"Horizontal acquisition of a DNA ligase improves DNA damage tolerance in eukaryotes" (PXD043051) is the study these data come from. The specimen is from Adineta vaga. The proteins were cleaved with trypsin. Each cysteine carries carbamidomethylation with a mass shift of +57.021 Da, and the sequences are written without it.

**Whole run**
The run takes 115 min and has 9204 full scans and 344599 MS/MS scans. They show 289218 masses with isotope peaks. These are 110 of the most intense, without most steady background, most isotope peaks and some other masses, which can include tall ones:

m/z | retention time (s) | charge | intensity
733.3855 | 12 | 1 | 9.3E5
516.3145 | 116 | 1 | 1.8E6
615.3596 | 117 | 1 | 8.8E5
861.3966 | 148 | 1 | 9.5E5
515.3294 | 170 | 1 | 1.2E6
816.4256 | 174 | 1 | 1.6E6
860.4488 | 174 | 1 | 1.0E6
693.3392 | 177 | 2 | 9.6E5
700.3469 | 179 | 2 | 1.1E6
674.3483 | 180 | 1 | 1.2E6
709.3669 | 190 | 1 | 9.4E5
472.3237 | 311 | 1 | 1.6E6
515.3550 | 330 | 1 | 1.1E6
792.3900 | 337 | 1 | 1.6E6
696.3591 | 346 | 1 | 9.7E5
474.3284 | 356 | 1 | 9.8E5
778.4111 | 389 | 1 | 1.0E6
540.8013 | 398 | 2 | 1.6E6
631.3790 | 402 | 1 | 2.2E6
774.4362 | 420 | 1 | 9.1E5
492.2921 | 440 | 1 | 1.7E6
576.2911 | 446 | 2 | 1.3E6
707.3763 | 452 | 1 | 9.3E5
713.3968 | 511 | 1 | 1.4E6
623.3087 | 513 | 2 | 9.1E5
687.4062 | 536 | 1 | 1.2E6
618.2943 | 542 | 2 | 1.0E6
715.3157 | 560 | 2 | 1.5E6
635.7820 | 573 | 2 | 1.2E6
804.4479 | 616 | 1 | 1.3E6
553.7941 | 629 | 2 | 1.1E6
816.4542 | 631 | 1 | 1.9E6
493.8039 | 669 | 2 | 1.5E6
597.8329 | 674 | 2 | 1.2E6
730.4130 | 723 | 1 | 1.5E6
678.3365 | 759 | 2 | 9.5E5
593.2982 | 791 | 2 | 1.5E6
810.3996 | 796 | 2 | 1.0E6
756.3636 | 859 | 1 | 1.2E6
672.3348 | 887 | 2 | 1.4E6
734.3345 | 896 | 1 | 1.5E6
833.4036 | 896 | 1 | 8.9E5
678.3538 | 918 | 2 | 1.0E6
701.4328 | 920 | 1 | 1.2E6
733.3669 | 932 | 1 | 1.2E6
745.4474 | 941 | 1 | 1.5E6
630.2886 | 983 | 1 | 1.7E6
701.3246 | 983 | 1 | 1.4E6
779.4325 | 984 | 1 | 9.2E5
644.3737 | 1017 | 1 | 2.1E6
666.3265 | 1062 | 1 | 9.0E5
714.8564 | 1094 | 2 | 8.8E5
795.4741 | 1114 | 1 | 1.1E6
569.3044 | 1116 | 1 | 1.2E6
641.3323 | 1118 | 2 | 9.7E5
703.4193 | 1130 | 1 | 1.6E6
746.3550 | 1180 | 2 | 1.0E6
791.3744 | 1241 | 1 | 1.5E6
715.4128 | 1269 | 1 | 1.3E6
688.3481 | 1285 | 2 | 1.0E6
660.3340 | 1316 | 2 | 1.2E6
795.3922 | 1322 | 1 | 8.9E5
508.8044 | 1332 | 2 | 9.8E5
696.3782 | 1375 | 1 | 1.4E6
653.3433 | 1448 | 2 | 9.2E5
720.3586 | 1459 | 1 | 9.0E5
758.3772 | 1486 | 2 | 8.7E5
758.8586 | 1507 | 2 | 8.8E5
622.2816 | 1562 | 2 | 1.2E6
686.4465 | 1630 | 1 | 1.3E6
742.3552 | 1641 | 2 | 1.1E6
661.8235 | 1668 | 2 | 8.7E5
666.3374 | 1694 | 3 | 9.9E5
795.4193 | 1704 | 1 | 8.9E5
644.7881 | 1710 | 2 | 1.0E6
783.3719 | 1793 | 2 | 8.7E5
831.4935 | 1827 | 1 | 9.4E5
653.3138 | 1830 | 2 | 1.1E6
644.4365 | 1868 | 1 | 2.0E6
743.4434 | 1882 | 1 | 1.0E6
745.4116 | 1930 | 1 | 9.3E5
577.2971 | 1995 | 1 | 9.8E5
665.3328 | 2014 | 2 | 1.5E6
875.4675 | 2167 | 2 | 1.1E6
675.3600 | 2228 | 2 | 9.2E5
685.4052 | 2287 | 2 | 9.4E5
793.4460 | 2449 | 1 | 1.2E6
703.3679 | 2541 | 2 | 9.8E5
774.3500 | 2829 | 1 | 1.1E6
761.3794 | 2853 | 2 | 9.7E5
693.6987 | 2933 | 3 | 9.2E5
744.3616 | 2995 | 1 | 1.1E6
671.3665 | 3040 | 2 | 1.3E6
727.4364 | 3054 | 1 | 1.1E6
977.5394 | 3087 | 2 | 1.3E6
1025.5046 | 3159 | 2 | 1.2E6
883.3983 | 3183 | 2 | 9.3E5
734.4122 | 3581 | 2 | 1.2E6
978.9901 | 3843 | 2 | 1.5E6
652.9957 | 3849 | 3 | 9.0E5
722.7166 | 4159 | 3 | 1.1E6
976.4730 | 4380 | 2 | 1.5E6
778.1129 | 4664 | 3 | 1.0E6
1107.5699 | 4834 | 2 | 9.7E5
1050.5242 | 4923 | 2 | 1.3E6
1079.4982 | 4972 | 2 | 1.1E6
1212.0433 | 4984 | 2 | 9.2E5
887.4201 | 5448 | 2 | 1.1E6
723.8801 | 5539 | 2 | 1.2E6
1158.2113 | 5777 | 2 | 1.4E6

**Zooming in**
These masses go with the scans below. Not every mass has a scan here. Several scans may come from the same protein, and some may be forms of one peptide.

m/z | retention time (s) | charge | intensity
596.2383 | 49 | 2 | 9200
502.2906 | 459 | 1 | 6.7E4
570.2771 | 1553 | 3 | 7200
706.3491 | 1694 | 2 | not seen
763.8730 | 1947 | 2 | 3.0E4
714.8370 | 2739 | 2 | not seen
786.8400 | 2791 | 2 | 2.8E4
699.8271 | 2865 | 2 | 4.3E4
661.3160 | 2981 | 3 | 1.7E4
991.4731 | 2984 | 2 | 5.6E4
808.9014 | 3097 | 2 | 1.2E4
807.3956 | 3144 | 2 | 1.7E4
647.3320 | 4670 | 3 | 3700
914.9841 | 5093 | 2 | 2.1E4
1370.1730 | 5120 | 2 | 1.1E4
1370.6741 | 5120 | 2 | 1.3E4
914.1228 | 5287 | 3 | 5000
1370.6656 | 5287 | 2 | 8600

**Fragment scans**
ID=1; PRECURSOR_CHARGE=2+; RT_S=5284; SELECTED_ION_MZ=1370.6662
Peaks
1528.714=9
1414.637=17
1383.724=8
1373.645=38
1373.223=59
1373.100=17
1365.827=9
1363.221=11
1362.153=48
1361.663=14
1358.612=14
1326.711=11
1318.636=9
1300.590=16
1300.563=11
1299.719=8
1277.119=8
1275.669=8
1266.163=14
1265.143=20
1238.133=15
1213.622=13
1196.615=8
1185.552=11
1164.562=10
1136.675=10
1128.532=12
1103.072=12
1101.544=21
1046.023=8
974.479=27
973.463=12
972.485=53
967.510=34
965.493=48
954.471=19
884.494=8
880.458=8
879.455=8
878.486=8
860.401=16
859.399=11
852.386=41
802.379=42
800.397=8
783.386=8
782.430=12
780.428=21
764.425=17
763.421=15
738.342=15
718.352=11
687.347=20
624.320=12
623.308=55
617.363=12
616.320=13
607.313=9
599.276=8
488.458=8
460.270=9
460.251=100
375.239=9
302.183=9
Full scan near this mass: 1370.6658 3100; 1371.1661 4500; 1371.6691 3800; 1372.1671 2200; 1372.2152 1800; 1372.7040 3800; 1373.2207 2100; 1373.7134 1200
Fragment assignments:
- 460.251: y4
- 623.308: y5 +Y
- 738.342: y6 +D
- 852.386: y7 +N
- 1128.532: y9 +YI
- 1185.552: y10 +G
- 1300.590: y11 +N[Deamidated]
- 1414.637: y13 +GG
- 687.347: b6
- 802.379: b7 +D
- 859.399: b8 +G
- 972.485: b9 +I
- 1213.622: b11 +QI
- 1326.711: b12 +L
- 1383.724: b13 +G
- 954.471: b9-H2O
- 1196.615: b11-NH3
- 1361.663: precursor-H2O++
- 1362.153: precursor-NH3++
Candidate: ATQLCLDGIQILGGN[Deamidated]GYINDYPTSR
Reliability: very strong, 98%
Next best: none found
Protein: EGF-like domain-containing protein (XAT740_LOCUS5180, A0A813W010, Adineta ricciae)

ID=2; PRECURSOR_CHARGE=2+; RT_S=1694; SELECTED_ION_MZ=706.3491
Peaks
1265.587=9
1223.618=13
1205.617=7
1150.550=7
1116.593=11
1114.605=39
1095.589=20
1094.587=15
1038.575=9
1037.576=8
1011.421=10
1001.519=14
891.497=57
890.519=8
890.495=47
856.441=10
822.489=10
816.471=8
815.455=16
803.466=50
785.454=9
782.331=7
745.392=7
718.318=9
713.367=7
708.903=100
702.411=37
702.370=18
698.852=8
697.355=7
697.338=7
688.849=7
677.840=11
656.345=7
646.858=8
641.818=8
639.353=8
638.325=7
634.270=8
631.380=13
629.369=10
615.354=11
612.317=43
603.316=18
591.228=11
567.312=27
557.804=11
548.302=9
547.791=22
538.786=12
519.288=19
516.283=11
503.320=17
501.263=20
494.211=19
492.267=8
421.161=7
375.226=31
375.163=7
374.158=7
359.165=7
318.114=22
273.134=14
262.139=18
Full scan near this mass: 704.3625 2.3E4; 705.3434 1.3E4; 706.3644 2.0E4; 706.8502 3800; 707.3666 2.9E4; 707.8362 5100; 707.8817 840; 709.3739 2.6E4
Fragment assignments:
- 262.139: y2 +DK
- 375.226: y3 +L
- 503.320: y4 +K
- 631.380: y5 +Q
- 702.411: y6 +A
- 803.466: y7 +T
- 890.495: y8 +S
- 1037.576: y9 +F
- 519.288: y9++
- 1094.587: y10 +G
- 547.791: y10++
- 1223.618: y11 +E
- 612.317: y11++
- 677.840: y12++ +M
- 318.114: b3 +GME
- 1150.550: b11
- 1265.587: b12 +D
- 785.454: y7-H2O
- 538.786: y10-H2O++
- 1205.617: y11-H2O
- 603.316: y11-H2O++
- 591.228: b6-H2O
- 697.338: precursor-H2O++
- 1038.575: y9 isotope
- 1095.589: y10 isotope
Candidate: GMEGFSTAQKLDK
Reliability: very strong, 99%
Next best: none found
Protein: EGF-like domain-containing protein (XAT740_LOCUS5180, A0A813W010, Adineta ricciae)

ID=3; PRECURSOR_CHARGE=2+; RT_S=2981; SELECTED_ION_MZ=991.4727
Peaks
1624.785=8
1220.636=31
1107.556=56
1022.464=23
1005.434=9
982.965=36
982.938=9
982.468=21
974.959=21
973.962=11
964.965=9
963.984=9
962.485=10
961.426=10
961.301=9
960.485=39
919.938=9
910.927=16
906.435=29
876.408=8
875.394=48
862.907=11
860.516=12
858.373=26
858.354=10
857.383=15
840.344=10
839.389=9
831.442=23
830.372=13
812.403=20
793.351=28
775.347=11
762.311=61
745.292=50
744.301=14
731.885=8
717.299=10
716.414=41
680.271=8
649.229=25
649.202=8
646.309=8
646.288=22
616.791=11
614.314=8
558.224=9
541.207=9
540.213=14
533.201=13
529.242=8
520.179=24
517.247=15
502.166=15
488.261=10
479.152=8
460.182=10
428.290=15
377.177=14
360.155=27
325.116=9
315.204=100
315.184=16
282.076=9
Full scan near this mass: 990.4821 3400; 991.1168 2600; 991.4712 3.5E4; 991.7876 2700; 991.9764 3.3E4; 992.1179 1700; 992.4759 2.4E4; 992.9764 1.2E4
Fragment assignments:
- 315.204: y3 +PAK
- 716.414: y6 +CK[Methyl]V
- 831.442: y7 +D
- 960.485: y8 +E
- 1107.556: y9 +F
- 1220.636: y10 +L
- 731.885: y12++ +EL
- 360.155: b4
- 520.179: b5 +C
- 649.229: b6 +E
- 762.311: b7 +L
- 875.394: b8 +L
- 1022.464: b9 +F
- 910.927: y15-NH3++
- 744.301: b7-H2O
- 857.383: b8-H2O
- 858.373: b8-NH3
- 1005.434: b9-NH3
- 982.468: precursor-H2O++
- 982.965: precursor-NH3++
- 517.247: internal DCK[Methyl]V
Candidate: GSNTCELLFEDCK[Methyl]VPAK
Reliability: moderate, 70%
Next best: none found
Protein: EGF-like domain-containing protein (XAT740_LOCUS5180, A0A813W010, Adineta ricciae), if the peptide is right

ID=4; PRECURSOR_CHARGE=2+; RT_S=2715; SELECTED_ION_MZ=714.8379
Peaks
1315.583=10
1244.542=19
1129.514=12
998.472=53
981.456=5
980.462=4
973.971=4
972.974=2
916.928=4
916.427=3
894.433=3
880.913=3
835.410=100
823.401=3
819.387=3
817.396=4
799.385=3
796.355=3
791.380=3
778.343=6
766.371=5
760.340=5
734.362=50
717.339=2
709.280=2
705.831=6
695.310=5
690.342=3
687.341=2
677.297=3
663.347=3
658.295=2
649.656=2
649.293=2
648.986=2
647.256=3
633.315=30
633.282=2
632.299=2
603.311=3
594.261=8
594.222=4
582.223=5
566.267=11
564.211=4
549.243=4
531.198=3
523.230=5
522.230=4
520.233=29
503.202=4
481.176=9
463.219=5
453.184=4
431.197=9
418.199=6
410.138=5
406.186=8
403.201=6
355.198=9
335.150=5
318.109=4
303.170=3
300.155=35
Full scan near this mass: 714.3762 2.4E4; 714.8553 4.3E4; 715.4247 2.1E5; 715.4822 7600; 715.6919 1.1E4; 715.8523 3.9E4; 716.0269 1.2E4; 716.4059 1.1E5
Fragment assignments:
- 335.150: y2 +CR
- 406.186: y3 +A
- 520.233: y4 +N
- 633.315: y5 +L
- 734.362: y6 +T
- 835.410: y7 +T
- 998.472: y8 +Y
- 1129.514: y9 +M
- 1244.542: y10 +D
- 1315.583: y11 +A
- 658.295: y11++
- 300.155: b3 +IAD
- 431.197: b4 +M
- 594.261: b5 +Y
- 695.310: b6 +T
- 796.355: b7 +T
- 503.202: y4-NH3
- 717.339: y6-NH3
- 817.396: y7-H2O
- 980.462: y8-H2O
- 981.456: y8-NH3
- 649.293: y11-H2O++
- 677.297: b6-H2O
- 778.343: b7-H2O
- 403.201: a4
- 566.267: a5
- 705.831: precursor-H2O++
- 318.109: internal ADM
- 410.138: internal DMY
- 481.176: internal ADMY
Candidate: IADMYTTLNACR
Reliability: very strong, 99%
Next best: none found
Protein: EGF-like domain-containing protein (XAT740_LOCUS5180, A0A813W010, Adineta ricciae)

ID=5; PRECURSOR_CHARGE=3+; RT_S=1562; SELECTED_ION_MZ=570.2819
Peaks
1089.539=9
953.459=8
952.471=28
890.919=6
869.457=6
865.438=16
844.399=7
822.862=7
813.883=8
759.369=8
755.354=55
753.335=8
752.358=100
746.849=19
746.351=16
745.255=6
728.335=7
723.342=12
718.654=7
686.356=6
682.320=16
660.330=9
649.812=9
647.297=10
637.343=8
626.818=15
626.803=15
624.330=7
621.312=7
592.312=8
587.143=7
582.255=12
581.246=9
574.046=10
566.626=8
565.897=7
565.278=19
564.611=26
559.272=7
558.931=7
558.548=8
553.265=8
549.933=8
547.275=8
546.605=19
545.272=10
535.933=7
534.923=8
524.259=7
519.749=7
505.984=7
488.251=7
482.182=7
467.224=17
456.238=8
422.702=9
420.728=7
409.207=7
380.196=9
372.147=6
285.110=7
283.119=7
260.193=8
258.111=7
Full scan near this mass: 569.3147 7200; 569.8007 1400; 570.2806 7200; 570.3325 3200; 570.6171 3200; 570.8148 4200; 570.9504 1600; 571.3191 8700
Fragment assignments:
- 467.224: y3 +YER
- 582.255: y4 +D
- 752.358: y6 +GL
- 865.438: y7 +I
- 952.471: y8 +S
- 1089.539: y9 +H
- 545.272: y9++
- 626.803: y10++ +Y
- 755.354: y12++ +EQ
- 546.605: y13+++ +K
- 844.399: b7
- 422.702: b7++
- 283.119: y4-NH3++
- 682.320: y11-NH3++
- 746.351: y12-H2O++
- 746.849: y12-NH3++
- 564.611: precursor-NH3+++
- 258.111: internal EQ
Candidate: AKEQYHSIGLDYER
Reliability: very strong, 99%
Next best: none found
Protein: F-BAR domain-containing protein (XAT740_LOCUS42004, A0A815W7N1, Adineta ricciae)

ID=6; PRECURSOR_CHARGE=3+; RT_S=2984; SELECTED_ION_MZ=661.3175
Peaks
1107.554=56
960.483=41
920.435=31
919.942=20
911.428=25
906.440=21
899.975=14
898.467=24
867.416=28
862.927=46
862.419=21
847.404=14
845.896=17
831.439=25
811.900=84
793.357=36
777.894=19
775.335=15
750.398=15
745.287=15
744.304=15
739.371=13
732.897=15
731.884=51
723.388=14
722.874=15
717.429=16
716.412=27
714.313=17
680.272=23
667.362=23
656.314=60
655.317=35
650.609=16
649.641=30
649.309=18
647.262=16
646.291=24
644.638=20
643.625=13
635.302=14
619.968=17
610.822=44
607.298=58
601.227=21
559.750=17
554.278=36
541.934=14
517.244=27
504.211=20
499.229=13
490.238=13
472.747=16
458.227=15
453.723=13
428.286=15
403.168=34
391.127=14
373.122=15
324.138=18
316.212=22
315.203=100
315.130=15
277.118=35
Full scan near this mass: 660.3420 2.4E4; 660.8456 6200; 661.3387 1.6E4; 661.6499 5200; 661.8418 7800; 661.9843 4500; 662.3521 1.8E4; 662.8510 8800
Fragment assignments:
- 315.203: y3 +PAK
- 716.412: y6 +CK[Methyl]V
- 831.439: y7 +D
- 960.483: y8 +E
- 1107.554: y9 +F
- 554.278: y9++
- 610.822: y10++ +L
- 667.362: y11++ +L
- 731.884: y12++ +E
- 811.900: y13++ +C
- 862.419: y14++ +T
- 722.874: y12-H2O++
- 744.304: b7-H2O
- 745.287: b7-NH3
- 655.317: precursor-H2O+++
- 391.127: internal TCE
- 403.168: internal CEL
- 504.211: internal TCEL
- 517.244: internal DCK[Methyl]V
Candidate: GSNTCELLFEDCK[Methyl]VPAK
Reliability: moderate, 65%
Next best: GSNTCELLFED[Methyl]CKVPAK (very weak, 15%)
The doubt is over which residue is modified.
Protein: EGF-like domain-containing protein (XAT740_LOCUS5180, A0A813W010, Adineta ricciae), if the peptide is right

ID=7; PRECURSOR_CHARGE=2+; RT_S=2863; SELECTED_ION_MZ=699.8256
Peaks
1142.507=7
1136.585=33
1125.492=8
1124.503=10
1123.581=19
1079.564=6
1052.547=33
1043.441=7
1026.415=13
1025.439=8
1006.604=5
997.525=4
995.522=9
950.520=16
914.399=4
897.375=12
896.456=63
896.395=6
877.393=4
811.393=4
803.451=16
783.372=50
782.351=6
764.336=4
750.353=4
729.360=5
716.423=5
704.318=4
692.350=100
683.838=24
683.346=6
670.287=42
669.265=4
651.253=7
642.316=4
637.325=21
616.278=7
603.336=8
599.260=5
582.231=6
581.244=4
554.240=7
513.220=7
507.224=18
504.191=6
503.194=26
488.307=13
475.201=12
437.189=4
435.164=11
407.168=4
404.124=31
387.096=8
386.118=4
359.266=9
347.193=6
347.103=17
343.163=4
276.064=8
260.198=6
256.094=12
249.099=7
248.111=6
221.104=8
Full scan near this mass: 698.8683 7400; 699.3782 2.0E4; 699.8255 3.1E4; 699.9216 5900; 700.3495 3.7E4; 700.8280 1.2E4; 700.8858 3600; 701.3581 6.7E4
Fragment assignments:
- 347.193: y3 +AEK
- 507.224: y4 +C
- 670.287: y5 +Y
- 783.372: y6 +L
- 896.456: y7 +I
- 995.522: y8 +V
- 1052.547: y9 +G
- 1123.581: y10 +A
- 642.316: y11++ +C
- 276.064: b2 +DC
- 347.103: b3 +A
- 404.124: b4 +G
- 503.194: b5 +V
- 616.278: b6 +I
- 729.360: b7 +L
- 386.118: b4-H2O
- 475.201: a5
- 437.189: internal LYC
Candidate: DCAGVILYCAEK
Reliability: very strong, 99%
Next best: none found
Protein: EGF-like domain-containing protein (XAT740_LOCUS5180, A0A813W010, Adineta ricciae)

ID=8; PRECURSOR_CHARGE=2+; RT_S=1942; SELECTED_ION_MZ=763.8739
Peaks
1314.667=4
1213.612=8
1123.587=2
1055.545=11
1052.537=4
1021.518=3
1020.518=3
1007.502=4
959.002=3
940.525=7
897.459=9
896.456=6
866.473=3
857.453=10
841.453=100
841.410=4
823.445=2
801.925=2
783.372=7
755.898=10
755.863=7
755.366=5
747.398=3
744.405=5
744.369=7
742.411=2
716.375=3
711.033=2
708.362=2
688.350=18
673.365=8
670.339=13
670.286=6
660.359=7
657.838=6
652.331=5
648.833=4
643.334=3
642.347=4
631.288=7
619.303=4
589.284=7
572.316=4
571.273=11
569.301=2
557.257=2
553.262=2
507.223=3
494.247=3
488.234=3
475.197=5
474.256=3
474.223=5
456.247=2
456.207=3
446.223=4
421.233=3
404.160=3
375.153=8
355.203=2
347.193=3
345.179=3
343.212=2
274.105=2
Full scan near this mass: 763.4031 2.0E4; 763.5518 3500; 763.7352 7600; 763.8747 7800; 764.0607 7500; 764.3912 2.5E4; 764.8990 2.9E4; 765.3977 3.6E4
Against scan 7, this peptide measures about 128.10 Da heavier. Recurring here: scan 7's y3, y4, y5, y6, y7, y9 and y10. Moved by the same mass: that scan's b2 to 404.160 (b3 here), b3 to 475.197 (b4 here), b5 to 631.288 (b6 here), b6 to 744.369 (b7 here), b7 to 857.453 (b8 here).
Fragment assignments:
- 347.193: y3 +AEK
- 507.223: y4 +C
- 670.286: y5 +Y
- 783.372: y6 +L
- 896.456: y7 +I
- 1052.537: y9 +GV
- 1123.587: y10 +A
- 404.160: b3 +KDC
- 475.197: b4 +A
- 631.288: b6 +GV
- 744.369: b7 +I
- 857.453: b8 +L
- 1020.518: b9 +Y
- 716.375: a7
- 1021.518: b9 isotope
Candidate: KDCAGVILYCAEK
Reliability: very strong, 99%
Next best: none found
Protein: EGF-like domain-containing protein (XAT740_LOCUS5180, A0A813W010, Adineta ricciae)

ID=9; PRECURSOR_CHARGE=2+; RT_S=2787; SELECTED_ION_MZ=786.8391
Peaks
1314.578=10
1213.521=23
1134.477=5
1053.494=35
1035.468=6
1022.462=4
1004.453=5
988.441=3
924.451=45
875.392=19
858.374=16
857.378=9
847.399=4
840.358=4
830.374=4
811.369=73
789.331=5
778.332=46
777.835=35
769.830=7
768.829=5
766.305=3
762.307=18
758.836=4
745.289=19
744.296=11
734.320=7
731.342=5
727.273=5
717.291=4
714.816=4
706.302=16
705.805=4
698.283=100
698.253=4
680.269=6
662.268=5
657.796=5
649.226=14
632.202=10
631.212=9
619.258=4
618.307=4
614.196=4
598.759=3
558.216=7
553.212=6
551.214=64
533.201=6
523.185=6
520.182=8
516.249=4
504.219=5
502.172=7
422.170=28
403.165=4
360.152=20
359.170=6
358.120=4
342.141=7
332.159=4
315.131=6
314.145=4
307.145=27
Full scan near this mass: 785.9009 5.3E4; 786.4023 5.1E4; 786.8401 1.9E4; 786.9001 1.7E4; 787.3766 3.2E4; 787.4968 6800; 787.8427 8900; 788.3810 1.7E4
Fragment assignments:
- 307.145: y2 +CK
- 422.170: y3 +D
- 551.214: y4 +E
- 698.283: y5 +F
- 811.369: y6 +L
- 924.451: y7 +L
- 1053.494: y8 +E
- 1213.521: y9 +C
- 1314.578: y10 +T
- 657.796: y10++
- 714.816: y11++ +N
- 360.152: b4
- 520.182: b5 +C
- 649.226: b6 +E
- 762.307: b7 +L
- 875.392: b8 +L
- 1022.462: b9 +F
- 533.201: y4-H2O
- 680.269: y5-H2O
- 1035.468: y8-H2O
- 598.759: y9-NH3++
- 705.805: y11-H2O++
- 706.302: y11-NH3++
- 342.141: b4-H2O
- 502.172: b5-H2O
- 631.212: b6-H2O
- 632.202: b6-NH3
- 744.296: b7-H2O
- 745.289: b7-NH3
- 857.378: b8-H2O
- 858.374: b8-NH3
- 1004.453: b9-H2O
- 1134.477: b10-NH3
- 332.159: a4
- 734.320: a7
- 847.399: a8
- 777.835: precursor-H2O++
- 778.332: precursor-NH3++
- 403.165: internal CEL
- 516.249: internal CELL
Candidate: GSNTCELLFEDCK
Reliability: very strong, 99%
Next best: none found
Protein: EGF-like domain-containing protein (XAT740_LOCUS5180, A0A813W010, Adineta ricciae)

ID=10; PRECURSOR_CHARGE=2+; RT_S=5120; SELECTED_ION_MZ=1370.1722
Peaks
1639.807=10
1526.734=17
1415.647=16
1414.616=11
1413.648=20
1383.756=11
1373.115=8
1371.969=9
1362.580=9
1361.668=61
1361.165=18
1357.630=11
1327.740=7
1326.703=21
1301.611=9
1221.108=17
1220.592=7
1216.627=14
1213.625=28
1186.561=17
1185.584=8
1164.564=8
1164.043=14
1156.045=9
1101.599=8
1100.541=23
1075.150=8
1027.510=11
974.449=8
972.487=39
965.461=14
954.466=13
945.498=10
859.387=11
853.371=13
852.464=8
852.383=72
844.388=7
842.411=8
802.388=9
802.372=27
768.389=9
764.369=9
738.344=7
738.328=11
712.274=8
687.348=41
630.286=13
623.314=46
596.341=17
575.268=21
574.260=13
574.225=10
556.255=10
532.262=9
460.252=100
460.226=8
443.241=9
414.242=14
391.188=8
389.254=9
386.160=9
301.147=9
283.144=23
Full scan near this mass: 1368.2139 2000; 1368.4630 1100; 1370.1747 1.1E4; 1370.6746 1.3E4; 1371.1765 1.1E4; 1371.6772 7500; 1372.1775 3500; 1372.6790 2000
Relative to scan 1, the neutral mass is about 0.99 Da lighter. Recurring here: scan 1's b8, b9, b11, b12, y4, y5, y6 and y7. Shifted by that mass: that scan's y13 to 1413.648.
Fragment assignments:
- 460.252: y4
- 623.314: y5 +Y
- 738.344: y6 +D
- 852.383: y7 +N
- 965.461: y8 +I
- 1413.648: y13
- 1526.734: y14 +L
- 1639.807: y15 +I
- 301.147: b3 +ATQ
- 414.242: b4 +L
- 574.260: b5 +C
- 687.348: b6 +L
- 802.372: b7 +D
- 859.387: b8 +G
- 972.487: b9 +I
- 1100.541: b10 +Q
- 1213.625: b11 +I
- 1326.703: b12 +L
- 1383.756: b13 +G
- 283.144: b3-H2O
- 556.255: b5-H2O
- 954.466: b9-H2O
- 1361.165: precursor-H2O++
- 1361.668: precursor-NH3++
Candidate: ATQLCLDGIQILGGNGYINDYPTSR
Reliability: very strong, 99%
Next best: none found
Protein: EGF-like domain-containing protein (XAT740_LOCUS5180, A0A813W010, Adineta ricciae)

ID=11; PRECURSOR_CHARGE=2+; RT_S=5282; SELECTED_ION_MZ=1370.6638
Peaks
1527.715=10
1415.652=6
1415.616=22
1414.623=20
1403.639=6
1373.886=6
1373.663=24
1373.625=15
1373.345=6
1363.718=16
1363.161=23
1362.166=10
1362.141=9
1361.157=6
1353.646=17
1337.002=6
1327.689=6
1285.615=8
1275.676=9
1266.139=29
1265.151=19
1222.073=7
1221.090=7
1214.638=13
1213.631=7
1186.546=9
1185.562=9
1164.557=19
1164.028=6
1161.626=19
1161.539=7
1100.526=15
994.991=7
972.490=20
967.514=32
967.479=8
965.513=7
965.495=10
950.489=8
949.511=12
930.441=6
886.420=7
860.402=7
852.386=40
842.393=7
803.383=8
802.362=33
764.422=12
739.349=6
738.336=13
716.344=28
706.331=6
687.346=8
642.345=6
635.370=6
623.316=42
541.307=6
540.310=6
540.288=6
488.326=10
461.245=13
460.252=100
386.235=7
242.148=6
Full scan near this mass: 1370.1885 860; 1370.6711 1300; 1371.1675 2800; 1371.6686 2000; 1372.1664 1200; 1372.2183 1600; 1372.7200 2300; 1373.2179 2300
Same precursor as scan 1 and at about the same time. The peaks in common include that scan's b9, b11, y4, y5, y6, y7, y10 and y13.
Fragment assignments:
- 460.252: y4
- 623.316: y5 +Y
- 738.336: y6 +D
- 852.386: y7 +N
- 1185.562: y10 +GYI
- 1414.623: y13 +GGN[Deamidated]
- 1527.715: y14 +L
- 687.346: b6
- 802.362: b7 +D
- 972.490: b9 +GI
- 1100.526: b10 +Q
- 1213.631: b11 +I
- 1362.141: precursor-NH3++
- 1415.616: y13 isotope
Candidate: ATQLCLDGIQILGGN[Deamidated]GYINDYPTSR
Reliability: strong, 85%
Next best: none found
Protein: EGF-like domain-containing protein (XAT740_LOCUS5180, A0A813W010, Adineta ricciae)

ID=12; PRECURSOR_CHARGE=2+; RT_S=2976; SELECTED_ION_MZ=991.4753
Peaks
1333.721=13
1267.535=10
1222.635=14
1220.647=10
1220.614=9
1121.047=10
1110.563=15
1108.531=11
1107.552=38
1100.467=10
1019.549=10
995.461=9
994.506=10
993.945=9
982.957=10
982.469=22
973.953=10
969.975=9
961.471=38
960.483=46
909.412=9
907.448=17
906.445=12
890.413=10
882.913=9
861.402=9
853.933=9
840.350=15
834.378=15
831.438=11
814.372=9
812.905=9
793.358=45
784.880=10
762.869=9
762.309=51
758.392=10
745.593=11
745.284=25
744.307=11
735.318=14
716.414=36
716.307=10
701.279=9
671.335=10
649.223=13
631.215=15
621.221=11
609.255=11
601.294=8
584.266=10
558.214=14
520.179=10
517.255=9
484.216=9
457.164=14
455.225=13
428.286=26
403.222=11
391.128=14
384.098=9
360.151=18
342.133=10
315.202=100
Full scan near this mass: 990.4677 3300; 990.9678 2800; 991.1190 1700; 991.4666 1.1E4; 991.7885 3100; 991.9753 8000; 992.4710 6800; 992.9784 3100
Relative to scan 9, this peptide measures about 409.27 Da heavier. Recurring here: that scan's b4, b5, b6 and b7. Shifted by that mass: scan 9's y2 to 716.414 (y6 here), y3 to 831.438 (y7 here), y4 to 960.483 (y8 here), y5 to 1107.552 (y9 here), y6 to 1220.647 (y10 here).
Fragment assignments:
- 315.202: y3 +PAK
- 716.414: y6 +CK[Methyl]V
- 831.438: y7 +D
- 960.483: y8 +E
- 1107.552: y9 +F
- 1220.647: y10 +L
- 1333.721: y11 +L
- 360.151: b4
- 520.179: b5 +C
- 649.223: b6 +E
- 762.309: b7 +L
- 834.378: b14++
- 631.215: b6-H2O
- 744.307: b7-H2O
- 745.284: b7-NH3
- 909.412: b16-H2O++
- 982.469: precursor-H2O++
- 982.957: precursor-NH3++
- 391.128: internal TCE
Candidate: GSNTCELLFEDCK[Methyl]VPAK
Reliability: moderate, 65%
Next best: none found
Protein: EGF-like domain-containing protein (XAT740_LOCUS5180, A0A813W010, Adineta ricciae), if the peptide is right

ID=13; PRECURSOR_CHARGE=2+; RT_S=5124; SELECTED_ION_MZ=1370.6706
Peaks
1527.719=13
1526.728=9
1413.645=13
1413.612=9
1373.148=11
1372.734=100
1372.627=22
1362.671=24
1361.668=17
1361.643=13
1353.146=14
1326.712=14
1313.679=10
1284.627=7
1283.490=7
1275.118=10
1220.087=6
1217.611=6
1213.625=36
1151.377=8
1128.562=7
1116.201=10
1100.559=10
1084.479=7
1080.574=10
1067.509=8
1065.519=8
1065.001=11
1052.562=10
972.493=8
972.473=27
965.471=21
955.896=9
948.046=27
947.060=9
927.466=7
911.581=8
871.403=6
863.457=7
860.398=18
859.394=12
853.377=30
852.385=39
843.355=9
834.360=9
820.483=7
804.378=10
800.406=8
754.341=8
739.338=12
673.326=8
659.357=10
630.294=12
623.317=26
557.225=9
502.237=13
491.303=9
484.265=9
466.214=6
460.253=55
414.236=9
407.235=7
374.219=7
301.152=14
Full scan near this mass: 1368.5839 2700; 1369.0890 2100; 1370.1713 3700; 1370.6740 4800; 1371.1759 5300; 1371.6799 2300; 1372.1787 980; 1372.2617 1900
Fragment assignments:
- 460.253: y4
- 623.317: y5 +Y
- 852.385: y7 +ND
- 965.471: y8 +I
- 1413.645: y13
- 1526.728: y14 +L
- 301.152: b3 +ATQ
- 414.236: b4 +L
- 859.394: b8
- 972.473: b9 +I
- 1213.625: b11 +QI
- 1326.712: b12 +L
- 1275.118: y23-H2O++
- 1361.668: precursor-NH3++
- 502.237: internal LCLD
- 860.398: b8 isotope
- 1527.719: y14 isotope
Candidate: ATQLCLDGIQILGGNGYINDYPTSR as its M+1 isotope
Reliability: moderate, 70%
Next best: ATQLCLDGIQILGGN[Deamidated]GYINDYPTSR (very weak, 10%)
The extra dalton could be deamidation or an isotope peak.
Protein: EGF-like domain-containing protein (XAT740_LOCUS5180, A0A813W010, Adineta ricciae), if the peptide is right

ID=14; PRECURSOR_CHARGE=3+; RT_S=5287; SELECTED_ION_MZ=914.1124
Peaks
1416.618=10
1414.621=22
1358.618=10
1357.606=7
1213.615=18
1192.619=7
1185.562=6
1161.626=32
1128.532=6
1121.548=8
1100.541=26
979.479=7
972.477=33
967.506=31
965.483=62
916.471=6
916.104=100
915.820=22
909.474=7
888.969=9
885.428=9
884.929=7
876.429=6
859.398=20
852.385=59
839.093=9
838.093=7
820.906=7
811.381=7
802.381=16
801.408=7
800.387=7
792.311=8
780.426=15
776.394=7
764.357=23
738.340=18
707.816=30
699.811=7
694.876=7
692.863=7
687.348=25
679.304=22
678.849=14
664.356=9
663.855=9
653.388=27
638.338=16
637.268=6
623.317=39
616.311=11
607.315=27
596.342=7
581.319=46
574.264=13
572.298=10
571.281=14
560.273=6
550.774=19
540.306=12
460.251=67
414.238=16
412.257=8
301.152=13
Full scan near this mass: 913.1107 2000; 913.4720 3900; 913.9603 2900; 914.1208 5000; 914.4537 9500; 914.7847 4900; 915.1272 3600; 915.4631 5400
Same neutral mass as scan 11, in a different charge state and at about the same time. The peaks in common include scan 11's b10, b11, y4, y5, y6, y7, y10 and y13.
Fragment assignments:
- 460.251: y4
- 623.317: y5 +Y
- 738.340: y6 +D
- 852.385: y7 +N
- 965.483: y8 +I
- 1128.532: y9 +Y
- 1185.562: y10 +G
- 1357.606: y12 +GN[Deamidated]
- 679.304: y12++
- 1414.621: y13 +G
- 707.816: y13++
- 764.357: y14++ +L
- 820.906: y15++ +I
- 884.929: y16++ +Q
- 301.152: b3 +ATQ
- 414.238: b4 +L
- 574.264: b5 +C
- 687.348: b6 +L
- 802.381: b7 +D
- 859.398: b8 +G
- 972.477: b9 +I
- 1100.541: b10 +Q
- 1213.615: b11 +I
- 412.257: internal GIQI
- 885.428: y16++ isotope
- 1358.618: y12 isotope
Candidate: ATQLCLDGIQILGGN[Deamidated]GYINDYPTSR
Reliability: strong, 95%
Next best: none found
Protein: EGF-like domain-containing protein (XAT740_LOCUS5180, A0A813W010, Adineta ricciae)

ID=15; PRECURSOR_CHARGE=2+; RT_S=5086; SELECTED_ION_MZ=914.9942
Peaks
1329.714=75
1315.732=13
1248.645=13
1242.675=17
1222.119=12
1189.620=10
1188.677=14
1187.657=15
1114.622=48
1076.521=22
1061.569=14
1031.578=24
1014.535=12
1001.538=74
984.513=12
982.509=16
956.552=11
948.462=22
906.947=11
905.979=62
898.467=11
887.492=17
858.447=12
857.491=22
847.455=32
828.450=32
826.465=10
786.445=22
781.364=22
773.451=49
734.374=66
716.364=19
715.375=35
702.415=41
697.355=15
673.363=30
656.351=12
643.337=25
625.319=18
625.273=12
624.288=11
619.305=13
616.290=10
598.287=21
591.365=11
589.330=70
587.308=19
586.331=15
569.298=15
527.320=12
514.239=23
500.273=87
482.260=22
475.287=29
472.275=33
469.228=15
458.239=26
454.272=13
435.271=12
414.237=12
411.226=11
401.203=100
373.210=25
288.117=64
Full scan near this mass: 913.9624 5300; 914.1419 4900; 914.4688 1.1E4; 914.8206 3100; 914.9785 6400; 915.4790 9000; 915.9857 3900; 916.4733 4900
Fragment assignments:
- 475.287: y4
- 589.330: y5 +N
- 702.415: y6 +L
- 773.451: y7 +A
- 887.492: y8 +N
- 1001.538: y9 +N
- 1114.622: y10 +L
- 1242.675: y11 +Q
- 1329.714: y12 +S
- 288.117: b3 +TAD
- 401.203: b4 +L
- 500.273: b5 +V
- 587.308: b6 +S
- 828.450: b8 +QL
- 984.513: y9-NH3
- 656.351: y12-H2O++
- 482.260: b5-H2O
- 569.298: b6-H2O
- 697.355: b7-H2O
- 373.210: a4
- 472.275: a5
- 905.979: precursor-H2O++
Candidate: TADLVSQLNNALNTLNK
Reliability: very strong, 99%
Next best: none found
Protein: F-BAR domain-containing protein (XAT740_LOCUS42004, A0A815W7N1, Adineta ricciae)

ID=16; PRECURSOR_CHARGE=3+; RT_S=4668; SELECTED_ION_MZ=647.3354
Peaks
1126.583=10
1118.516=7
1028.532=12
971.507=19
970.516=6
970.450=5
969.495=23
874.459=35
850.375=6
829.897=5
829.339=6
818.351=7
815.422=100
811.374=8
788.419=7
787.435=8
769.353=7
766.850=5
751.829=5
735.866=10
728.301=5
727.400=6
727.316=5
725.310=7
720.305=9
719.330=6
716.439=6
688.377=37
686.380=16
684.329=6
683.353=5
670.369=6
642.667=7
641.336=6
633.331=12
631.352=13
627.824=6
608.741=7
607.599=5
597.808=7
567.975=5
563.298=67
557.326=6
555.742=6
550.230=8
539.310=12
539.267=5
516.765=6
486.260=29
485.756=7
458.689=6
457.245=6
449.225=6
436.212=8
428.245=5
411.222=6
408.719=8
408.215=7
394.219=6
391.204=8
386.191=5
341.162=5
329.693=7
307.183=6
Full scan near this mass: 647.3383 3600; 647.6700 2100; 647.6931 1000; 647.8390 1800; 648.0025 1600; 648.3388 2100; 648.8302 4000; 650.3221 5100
Fragment assignments:
- 631.352: y5
- 688.377: y6 +G
- 874.459: y7 +W
- 971.507: y8 +P
- 486.260: y8++
- 1028.532: y9 +G
- 563.298: y10++ +P
- 627.824: y11++ +E
- 539.310: b4
- 686.380: b5 +F
- 815.422: b6 +E
- 408.215: b6++
- 969.495: b8 +PG
- 641.336: precursor-H2O+++
- 341.162: internal GPW
Candidate: VRPWFEPGPWGGQWLK
Reliability: very strong, 99%
Next best: none found
Protein: ROK family protein (EDS130_LOCUS21731, A0A814RMK9, Adineta ricciae)

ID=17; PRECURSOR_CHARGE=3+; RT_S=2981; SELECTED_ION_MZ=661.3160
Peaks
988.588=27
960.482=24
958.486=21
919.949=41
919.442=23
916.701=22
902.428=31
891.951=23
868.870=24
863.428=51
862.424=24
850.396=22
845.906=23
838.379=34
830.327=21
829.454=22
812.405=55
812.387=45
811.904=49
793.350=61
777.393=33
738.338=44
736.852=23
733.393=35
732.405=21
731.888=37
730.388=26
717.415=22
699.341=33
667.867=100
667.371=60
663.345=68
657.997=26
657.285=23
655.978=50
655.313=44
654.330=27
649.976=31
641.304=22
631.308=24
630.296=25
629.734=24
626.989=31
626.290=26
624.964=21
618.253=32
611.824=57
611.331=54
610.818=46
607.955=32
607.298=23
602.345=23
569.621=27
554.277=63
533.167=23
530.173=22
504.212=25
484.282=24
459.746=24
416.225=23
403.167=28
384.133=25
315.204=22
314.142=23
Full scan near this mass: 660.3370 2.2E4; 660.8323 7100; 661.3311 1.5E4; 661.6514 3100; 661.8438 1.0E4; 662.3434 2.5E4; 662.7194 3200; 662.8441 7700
Fragment assignments: nothing assigned
Candidate: none found

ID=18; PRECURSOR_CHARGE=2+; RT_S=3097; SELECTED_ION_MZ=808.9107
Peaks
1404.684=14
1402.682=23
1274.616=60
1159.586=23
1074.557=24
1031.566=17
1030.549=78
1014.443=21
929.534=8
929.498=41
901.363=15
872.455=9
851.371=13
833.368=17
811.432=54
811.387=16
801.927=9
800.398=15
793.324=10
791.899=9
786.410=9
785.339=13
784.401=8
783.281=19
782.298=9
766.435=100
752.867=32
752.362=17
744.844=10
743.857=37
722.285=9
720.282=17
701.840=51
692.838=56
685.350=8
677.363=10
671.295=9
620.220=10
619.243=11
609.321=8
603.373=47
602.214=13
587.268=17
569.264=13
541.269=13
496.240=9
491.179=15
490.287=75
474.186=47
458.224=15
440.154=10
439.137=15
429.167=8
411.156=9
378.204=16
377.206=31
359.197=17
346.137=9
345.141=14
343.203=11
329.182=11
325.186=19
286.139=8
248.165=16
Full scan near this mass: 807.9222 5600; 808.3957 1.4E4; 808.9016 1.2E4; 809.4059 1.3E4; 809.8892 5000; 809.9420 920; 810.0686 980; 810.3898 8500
Fragment assignments:
- 248.165: y2 +TK
- 377.206: y3 +E
- 490.287: y4 +L
- 603.373: y5 +I
- 766.435: y6 +Y
- 929.498: y7 +Y
- 1030.549: y8 +T
- 1159.586: y9 +E
- 1274.616: y10 +D
- 1402.682: y11 +Q
- 701.840: y11++
- 752.362: y12++ +T
- 343.203: b3 +ITQ
- 458.224: b4 +D
- 587.268: b5 +E
- 851.371: b7 +TY
- 1014.443: b8 +Y
- 359.197: y3-H2O
- 692.838: y11-H2O++
- 743.857: y12-NH3++
- 325.186: b3-H2O
- 569.264: b5-H2O
- 671.295: b6-NH3
- 833.368: b7-H2O
- 800.398: precursor-NH3++
- 345.141: internal TQD
- 474.186: internal TQDE
- 541.269: internal TYYI
Candidate: ITQDETYYILETK
Reliability: very strong, 99%
Next best: none found
Protein: ROK family protein (EDS130_LOCUS21731, A0A814RMK9, Adineta ricciae)

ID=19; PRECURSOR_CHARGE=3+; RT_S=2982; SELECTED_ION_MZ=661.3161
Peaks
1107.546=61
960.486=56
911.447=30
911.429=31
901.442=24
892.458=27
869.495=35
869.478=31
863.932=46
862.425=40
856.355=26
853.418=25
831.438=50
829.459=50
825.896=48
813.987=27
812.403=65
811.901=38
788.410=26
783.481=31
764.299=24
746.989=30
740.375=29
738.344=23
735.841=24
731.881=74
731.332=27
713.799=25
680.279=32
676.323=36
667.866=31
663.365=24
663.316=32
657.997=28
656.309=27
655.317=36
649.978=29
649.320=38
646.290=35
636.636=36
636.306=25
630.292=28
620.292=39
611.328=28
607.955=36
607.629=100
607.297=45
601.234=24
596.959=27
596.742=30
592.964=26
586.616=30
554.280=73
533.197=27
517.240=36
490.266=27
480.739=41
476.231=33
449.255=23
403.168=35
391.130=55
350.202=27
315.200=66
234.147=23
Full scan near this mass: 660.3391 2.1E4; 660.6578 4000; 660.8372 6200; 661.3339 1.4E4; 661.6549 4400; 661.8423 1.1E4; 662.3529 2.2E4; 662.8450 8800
Fragment assignments:
- 315.200: y3 +PAK
- 831.438: y7
- 960.486: y8 +E
- 480.739: y8++
- 1107.546: y9 +F
- 554.280: y9++
- 731.881: y12++ +ELL
- 811.901: y13++ +C
- 862.425: y14++ +T
- 853.418: y14-H2O++
- 655.317: precursor-H2O+++
- 391.130: internal TCE
- 517.240: internal D[Methyl]CKV
- 812.403: y13++ isotope
Candidate: GSNTCELLFED[Methyl]CKVPAK
Reliability: very weak, 30%
Next best: GSNTCELLFEDCK[Methyl]VPAK (very weak, 5%)
The doubt is over which residue is modified.
Protein: EGF-like domain-containing protein (XAT740_LOCUS5180, A0A813W010, Adineta ricciae), if the peptide is right

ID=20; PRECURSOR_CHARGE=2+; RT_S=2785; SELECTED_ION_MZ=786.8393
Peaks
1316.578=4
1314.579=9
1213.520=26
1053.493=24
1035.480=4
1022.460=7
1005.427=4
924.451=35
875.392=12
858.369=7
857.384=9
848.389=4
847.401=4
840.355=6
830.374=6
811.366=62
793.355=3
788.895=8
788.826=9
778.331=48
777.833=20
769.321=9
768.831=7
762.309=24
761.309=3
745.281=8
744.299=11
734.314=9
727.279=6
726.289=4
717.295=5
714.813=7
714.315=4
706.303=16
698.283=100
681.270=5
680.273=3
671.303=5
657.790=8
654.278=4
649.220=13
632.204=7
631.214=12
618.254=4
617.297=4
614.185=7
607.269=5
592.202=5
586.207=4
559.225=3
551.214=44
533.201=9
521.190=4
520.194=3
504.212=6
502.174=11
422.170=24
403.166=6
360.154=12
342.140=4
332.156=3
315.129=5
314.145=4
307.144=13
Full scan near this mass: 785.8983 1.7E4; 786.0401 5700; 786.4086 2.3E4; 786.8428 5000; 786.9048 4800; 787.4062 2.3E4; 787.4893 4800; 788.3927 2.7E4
Same precursor as scan 9 and at about the same time. Recurring here: that scan's y5, y6, y7, y8, y9, y10, y10++ and y11++.
Fragment assignments:
- 307.144: y2 +CK
- 422.170: y3 +D
- 551.214: y4 +E
- 698.283: y5 +F
- 811.366: y6 +L
- 924.451: y7 +L
- 1053.493: y8 +E
- 1213.520: y9 +C
- 607.269: y9++
- 1314.579: y10 +T
- 657.790: y10++
- 714.813: y11++ +N
- 360.154: b4
- 649.220: b6 +CE
- 762.309: b7 +L
- 875.392: b8 +L
- 1022.460: b9 +F
- 533.201: y4-H2O
- 680.273: y5-H2O
- 793.355: y6-H2O
- 1035.480: y8-H2O
- 706.303: y11-NH3++
- 342.140: b4-H2O
- 502.174: b5-H2O
- 631.214: b6-H2O
- 632.204: b6-NH3
- 744.299: b7-H2O
- 745.281: b7-NH3
- 857.384: b8-H2O
- 858.369: b8-NH3
- 1005.427: b9-NH3
- 332.156: a4
- 734.314: a7
- 847.401: a8
- 777.833: precursor-H2O++
- 778.331: precursor-NH3++
- 403.166: internal CEL
- 504.212: internal TCEL
Candidate: GSNTCELLFEDCK
Reliability: very strong, 99%
Next best: none found
Protein: EGF-like domain-containing protein (XAT740_LOCUS5180, A0A813W010, Adineta ricciae)

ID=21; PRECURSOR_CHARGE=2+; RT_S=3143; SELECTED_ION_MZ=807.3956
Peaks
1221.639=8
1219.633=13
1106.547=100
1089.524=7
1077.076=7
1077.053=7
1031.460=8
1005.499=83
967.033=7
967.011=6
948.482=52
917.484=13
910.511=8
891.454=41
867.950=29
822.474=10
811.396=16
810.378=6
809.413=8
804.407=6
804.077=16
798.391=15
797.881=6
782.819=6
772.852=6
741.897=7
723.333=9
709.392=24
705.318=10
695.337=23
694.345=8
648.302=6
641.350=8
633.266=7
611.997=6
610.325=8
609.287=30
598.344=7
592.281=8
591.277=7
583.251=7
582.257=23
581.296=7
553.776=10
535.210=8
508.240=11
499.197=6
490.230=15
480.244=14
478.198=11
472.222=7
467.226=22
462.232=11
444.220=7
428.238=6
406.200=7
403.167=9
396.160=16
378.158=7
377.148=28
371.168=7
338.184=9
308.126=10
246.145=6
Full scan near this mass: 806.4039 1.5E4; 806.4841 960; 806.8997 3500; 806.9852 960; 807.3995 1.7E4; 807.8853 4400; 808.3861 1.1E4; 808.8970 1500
Fragment assignments:
- 553.776: y10++
- 508.240: b5
- 609.287: b6 +T
- 811.396: b8 +TT
- 1005.499: b10 +PP
- 1106.547: b11 +T
- 592.281: y5-NH3
- 444.220: y8-NH3++
- 1089.524: y10-NH3
- 490.230: b5-H2O
- 591.277: b6-H2O
- 480.244: a5
- 581.296: a6
- 798.391: precursor-H2O++
Candidate: SFTATTTTPPTMTTR
Reliability: weak, 45%
Next best: YGSSLPKLNTM[Oxidation]ACR (very weak, 15%)
More than one sequence is compatible with the scan.
Protein: EGF-like domain-containing protein (XAT740_LOCUS5180, A0A813W010, Adineta ricciae), if the peptide is right

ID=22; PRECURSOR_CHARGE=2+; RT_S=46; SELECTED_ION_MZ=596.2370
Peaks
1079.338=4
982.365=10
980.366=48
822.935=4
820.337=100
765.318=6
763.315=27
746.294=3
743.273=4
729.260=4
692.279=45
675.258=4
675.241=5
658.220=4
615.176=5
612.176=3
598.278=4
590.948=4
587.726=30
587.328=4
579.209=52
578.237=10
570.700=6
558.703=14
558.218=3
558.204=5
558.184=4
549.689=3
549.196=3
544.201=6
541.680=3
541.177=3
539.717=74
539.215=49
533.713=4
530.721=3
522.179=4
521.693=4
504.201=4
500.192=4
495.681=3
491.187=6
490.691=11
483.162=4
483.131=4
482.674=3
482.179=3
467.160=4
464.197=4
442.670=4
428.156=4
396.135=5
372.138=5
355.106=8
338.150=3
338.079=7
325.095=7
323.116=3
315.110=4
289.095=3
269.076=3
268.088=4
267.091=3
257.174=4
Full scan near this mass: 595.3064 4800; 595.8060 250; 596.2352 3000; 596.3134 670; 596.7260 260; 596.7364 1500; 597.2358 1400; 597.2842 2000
Fragment assignments:
- 464.197: y3 +ECR
- 578.237: y4 +N
- 692.279: y5 +N
- 763.315: y6 +A
- 820.337: y7 +G
- 980.366: y8 +C
- 490.691: y8++
- 539.215: y9++ +P
- 372.138: b3 +NPC
- 500.192: b5 +GA
- 675.258: y5-NH3
- 746.294: y6-NH3
- 355.106: b3-NH3
- 482.179: b5-H2O
- 483.162: b5-NH3
- 587.726: precursor-NH3++
- 289.095: internal CGA
- 315.110: internal PCG
Candidate: NPCGANNECR
Reliability: very strong, 99%
Next best: none found
Protein: a variant or close relative of EGF-like domain-containing protein (XAT740_LOCUS5180, A0A813W010, Adineta ricciae)

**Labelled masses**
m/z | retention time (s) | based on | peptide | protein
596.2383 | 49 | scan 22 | NPCGANNECR | a variant or close relative of EGF-like domain-containing protein (A0A813W010)
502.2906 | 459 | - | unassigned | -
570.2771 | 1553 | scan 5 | AKEQYHSIGLDYER | F-BAR domain-containing protein (A0A815W7N1)
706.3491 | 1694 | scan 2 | GMEGFSTAQKLDK | EGF-like domain-containing protein (A0A813W010)
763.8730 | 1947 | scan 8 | KDCAGVILYCAEK | EGF-like domain-containing protein (A0A813W010)
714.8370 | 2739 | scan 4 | IADMYTTLNACR | EGF-like domain-containing protein (A0A813W010)
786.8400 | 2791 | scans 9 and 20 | GSNTCELLFEDCK | EGF-like domain-containing protein (A0A813W010)
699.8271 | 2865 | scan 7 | DCAGVILYCAEK | EGF-like domain-containing protein (A0A813W010)
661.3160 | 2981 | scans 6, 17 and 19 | GSNTCELLFEDCK[Methyl]VPAK (uncertain) | EGF-like domain-containing protein (A0A813W010), if the peptide is right
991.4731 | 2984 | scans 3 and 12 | GSNTCELLFEDCK[Methyl]VPAK (uncertain) | EGF-like domain-containing protein (A0A813W010), if the peptide is right
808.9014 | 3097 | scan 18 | ITQDETYYILETK | ROK family protein (A0A814RMK9)
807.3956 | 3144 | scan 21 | SFTATTTTPPTMTTR (only a guess) | EGF-like domain-containing protein (A0A813W010), if the peptide is right
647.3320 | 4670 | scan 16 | VRPWFEPGPWGGQWLK | ROK family protein (A0A814RMK9)
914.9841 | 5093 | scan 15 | TADLVSQLNNALNTLNK | F-BAR domain-containing protein (A0A815W7N1)
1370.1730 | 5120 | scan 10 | ATQLCLDGIQILGGNGYINDYPTSR | EGF-like domain-containing protein (A0A813W010)
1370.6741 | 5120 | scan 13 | ATQLCLDGIQILGGNGYINDYPTSR as its M+1 isotope (uncertain) | EGF-like domain-containing protein (A0A813W010), if the peptide is right
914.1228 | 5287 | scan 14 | ATQLCLDGIQILGGN[Deamidated]GYINDYPTSR | EGF-like domain-containing protein (A0A813W010)
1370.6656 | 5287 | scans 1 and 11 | ATQLCLDGIQILGGN[Deamidated]GYINDYPTSR | EGF-like domain-containing protein (A0A813W010)

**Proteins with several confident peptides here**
- Scans 1, 2, 4, 7, 8, 9, 10, 11, 14, 20 and 22: 7 peptides of EGF-like domain-containing protein (XAT740_LOCUS5180, A0A813W010, Adineta ricciae) or of its close relatives. Scans 3, 6, 12, 13, 19 and 21 may belong here too.
- Scans 5 and 15: 2 peptides of F-BAR domain-containing protein (XAT740_LOCUS42004, A0A815W7N1, Adineta ricciae). These scans cover residues 123-153 of its 412 residues.
- Scans 16 and 18: 2 peptides of ROK family protein (EDS130_LOCUS21731, A0A814RMK9, Adineta ricciae). These scans cover residues 719-734 and 835-847 of its 1091 residues.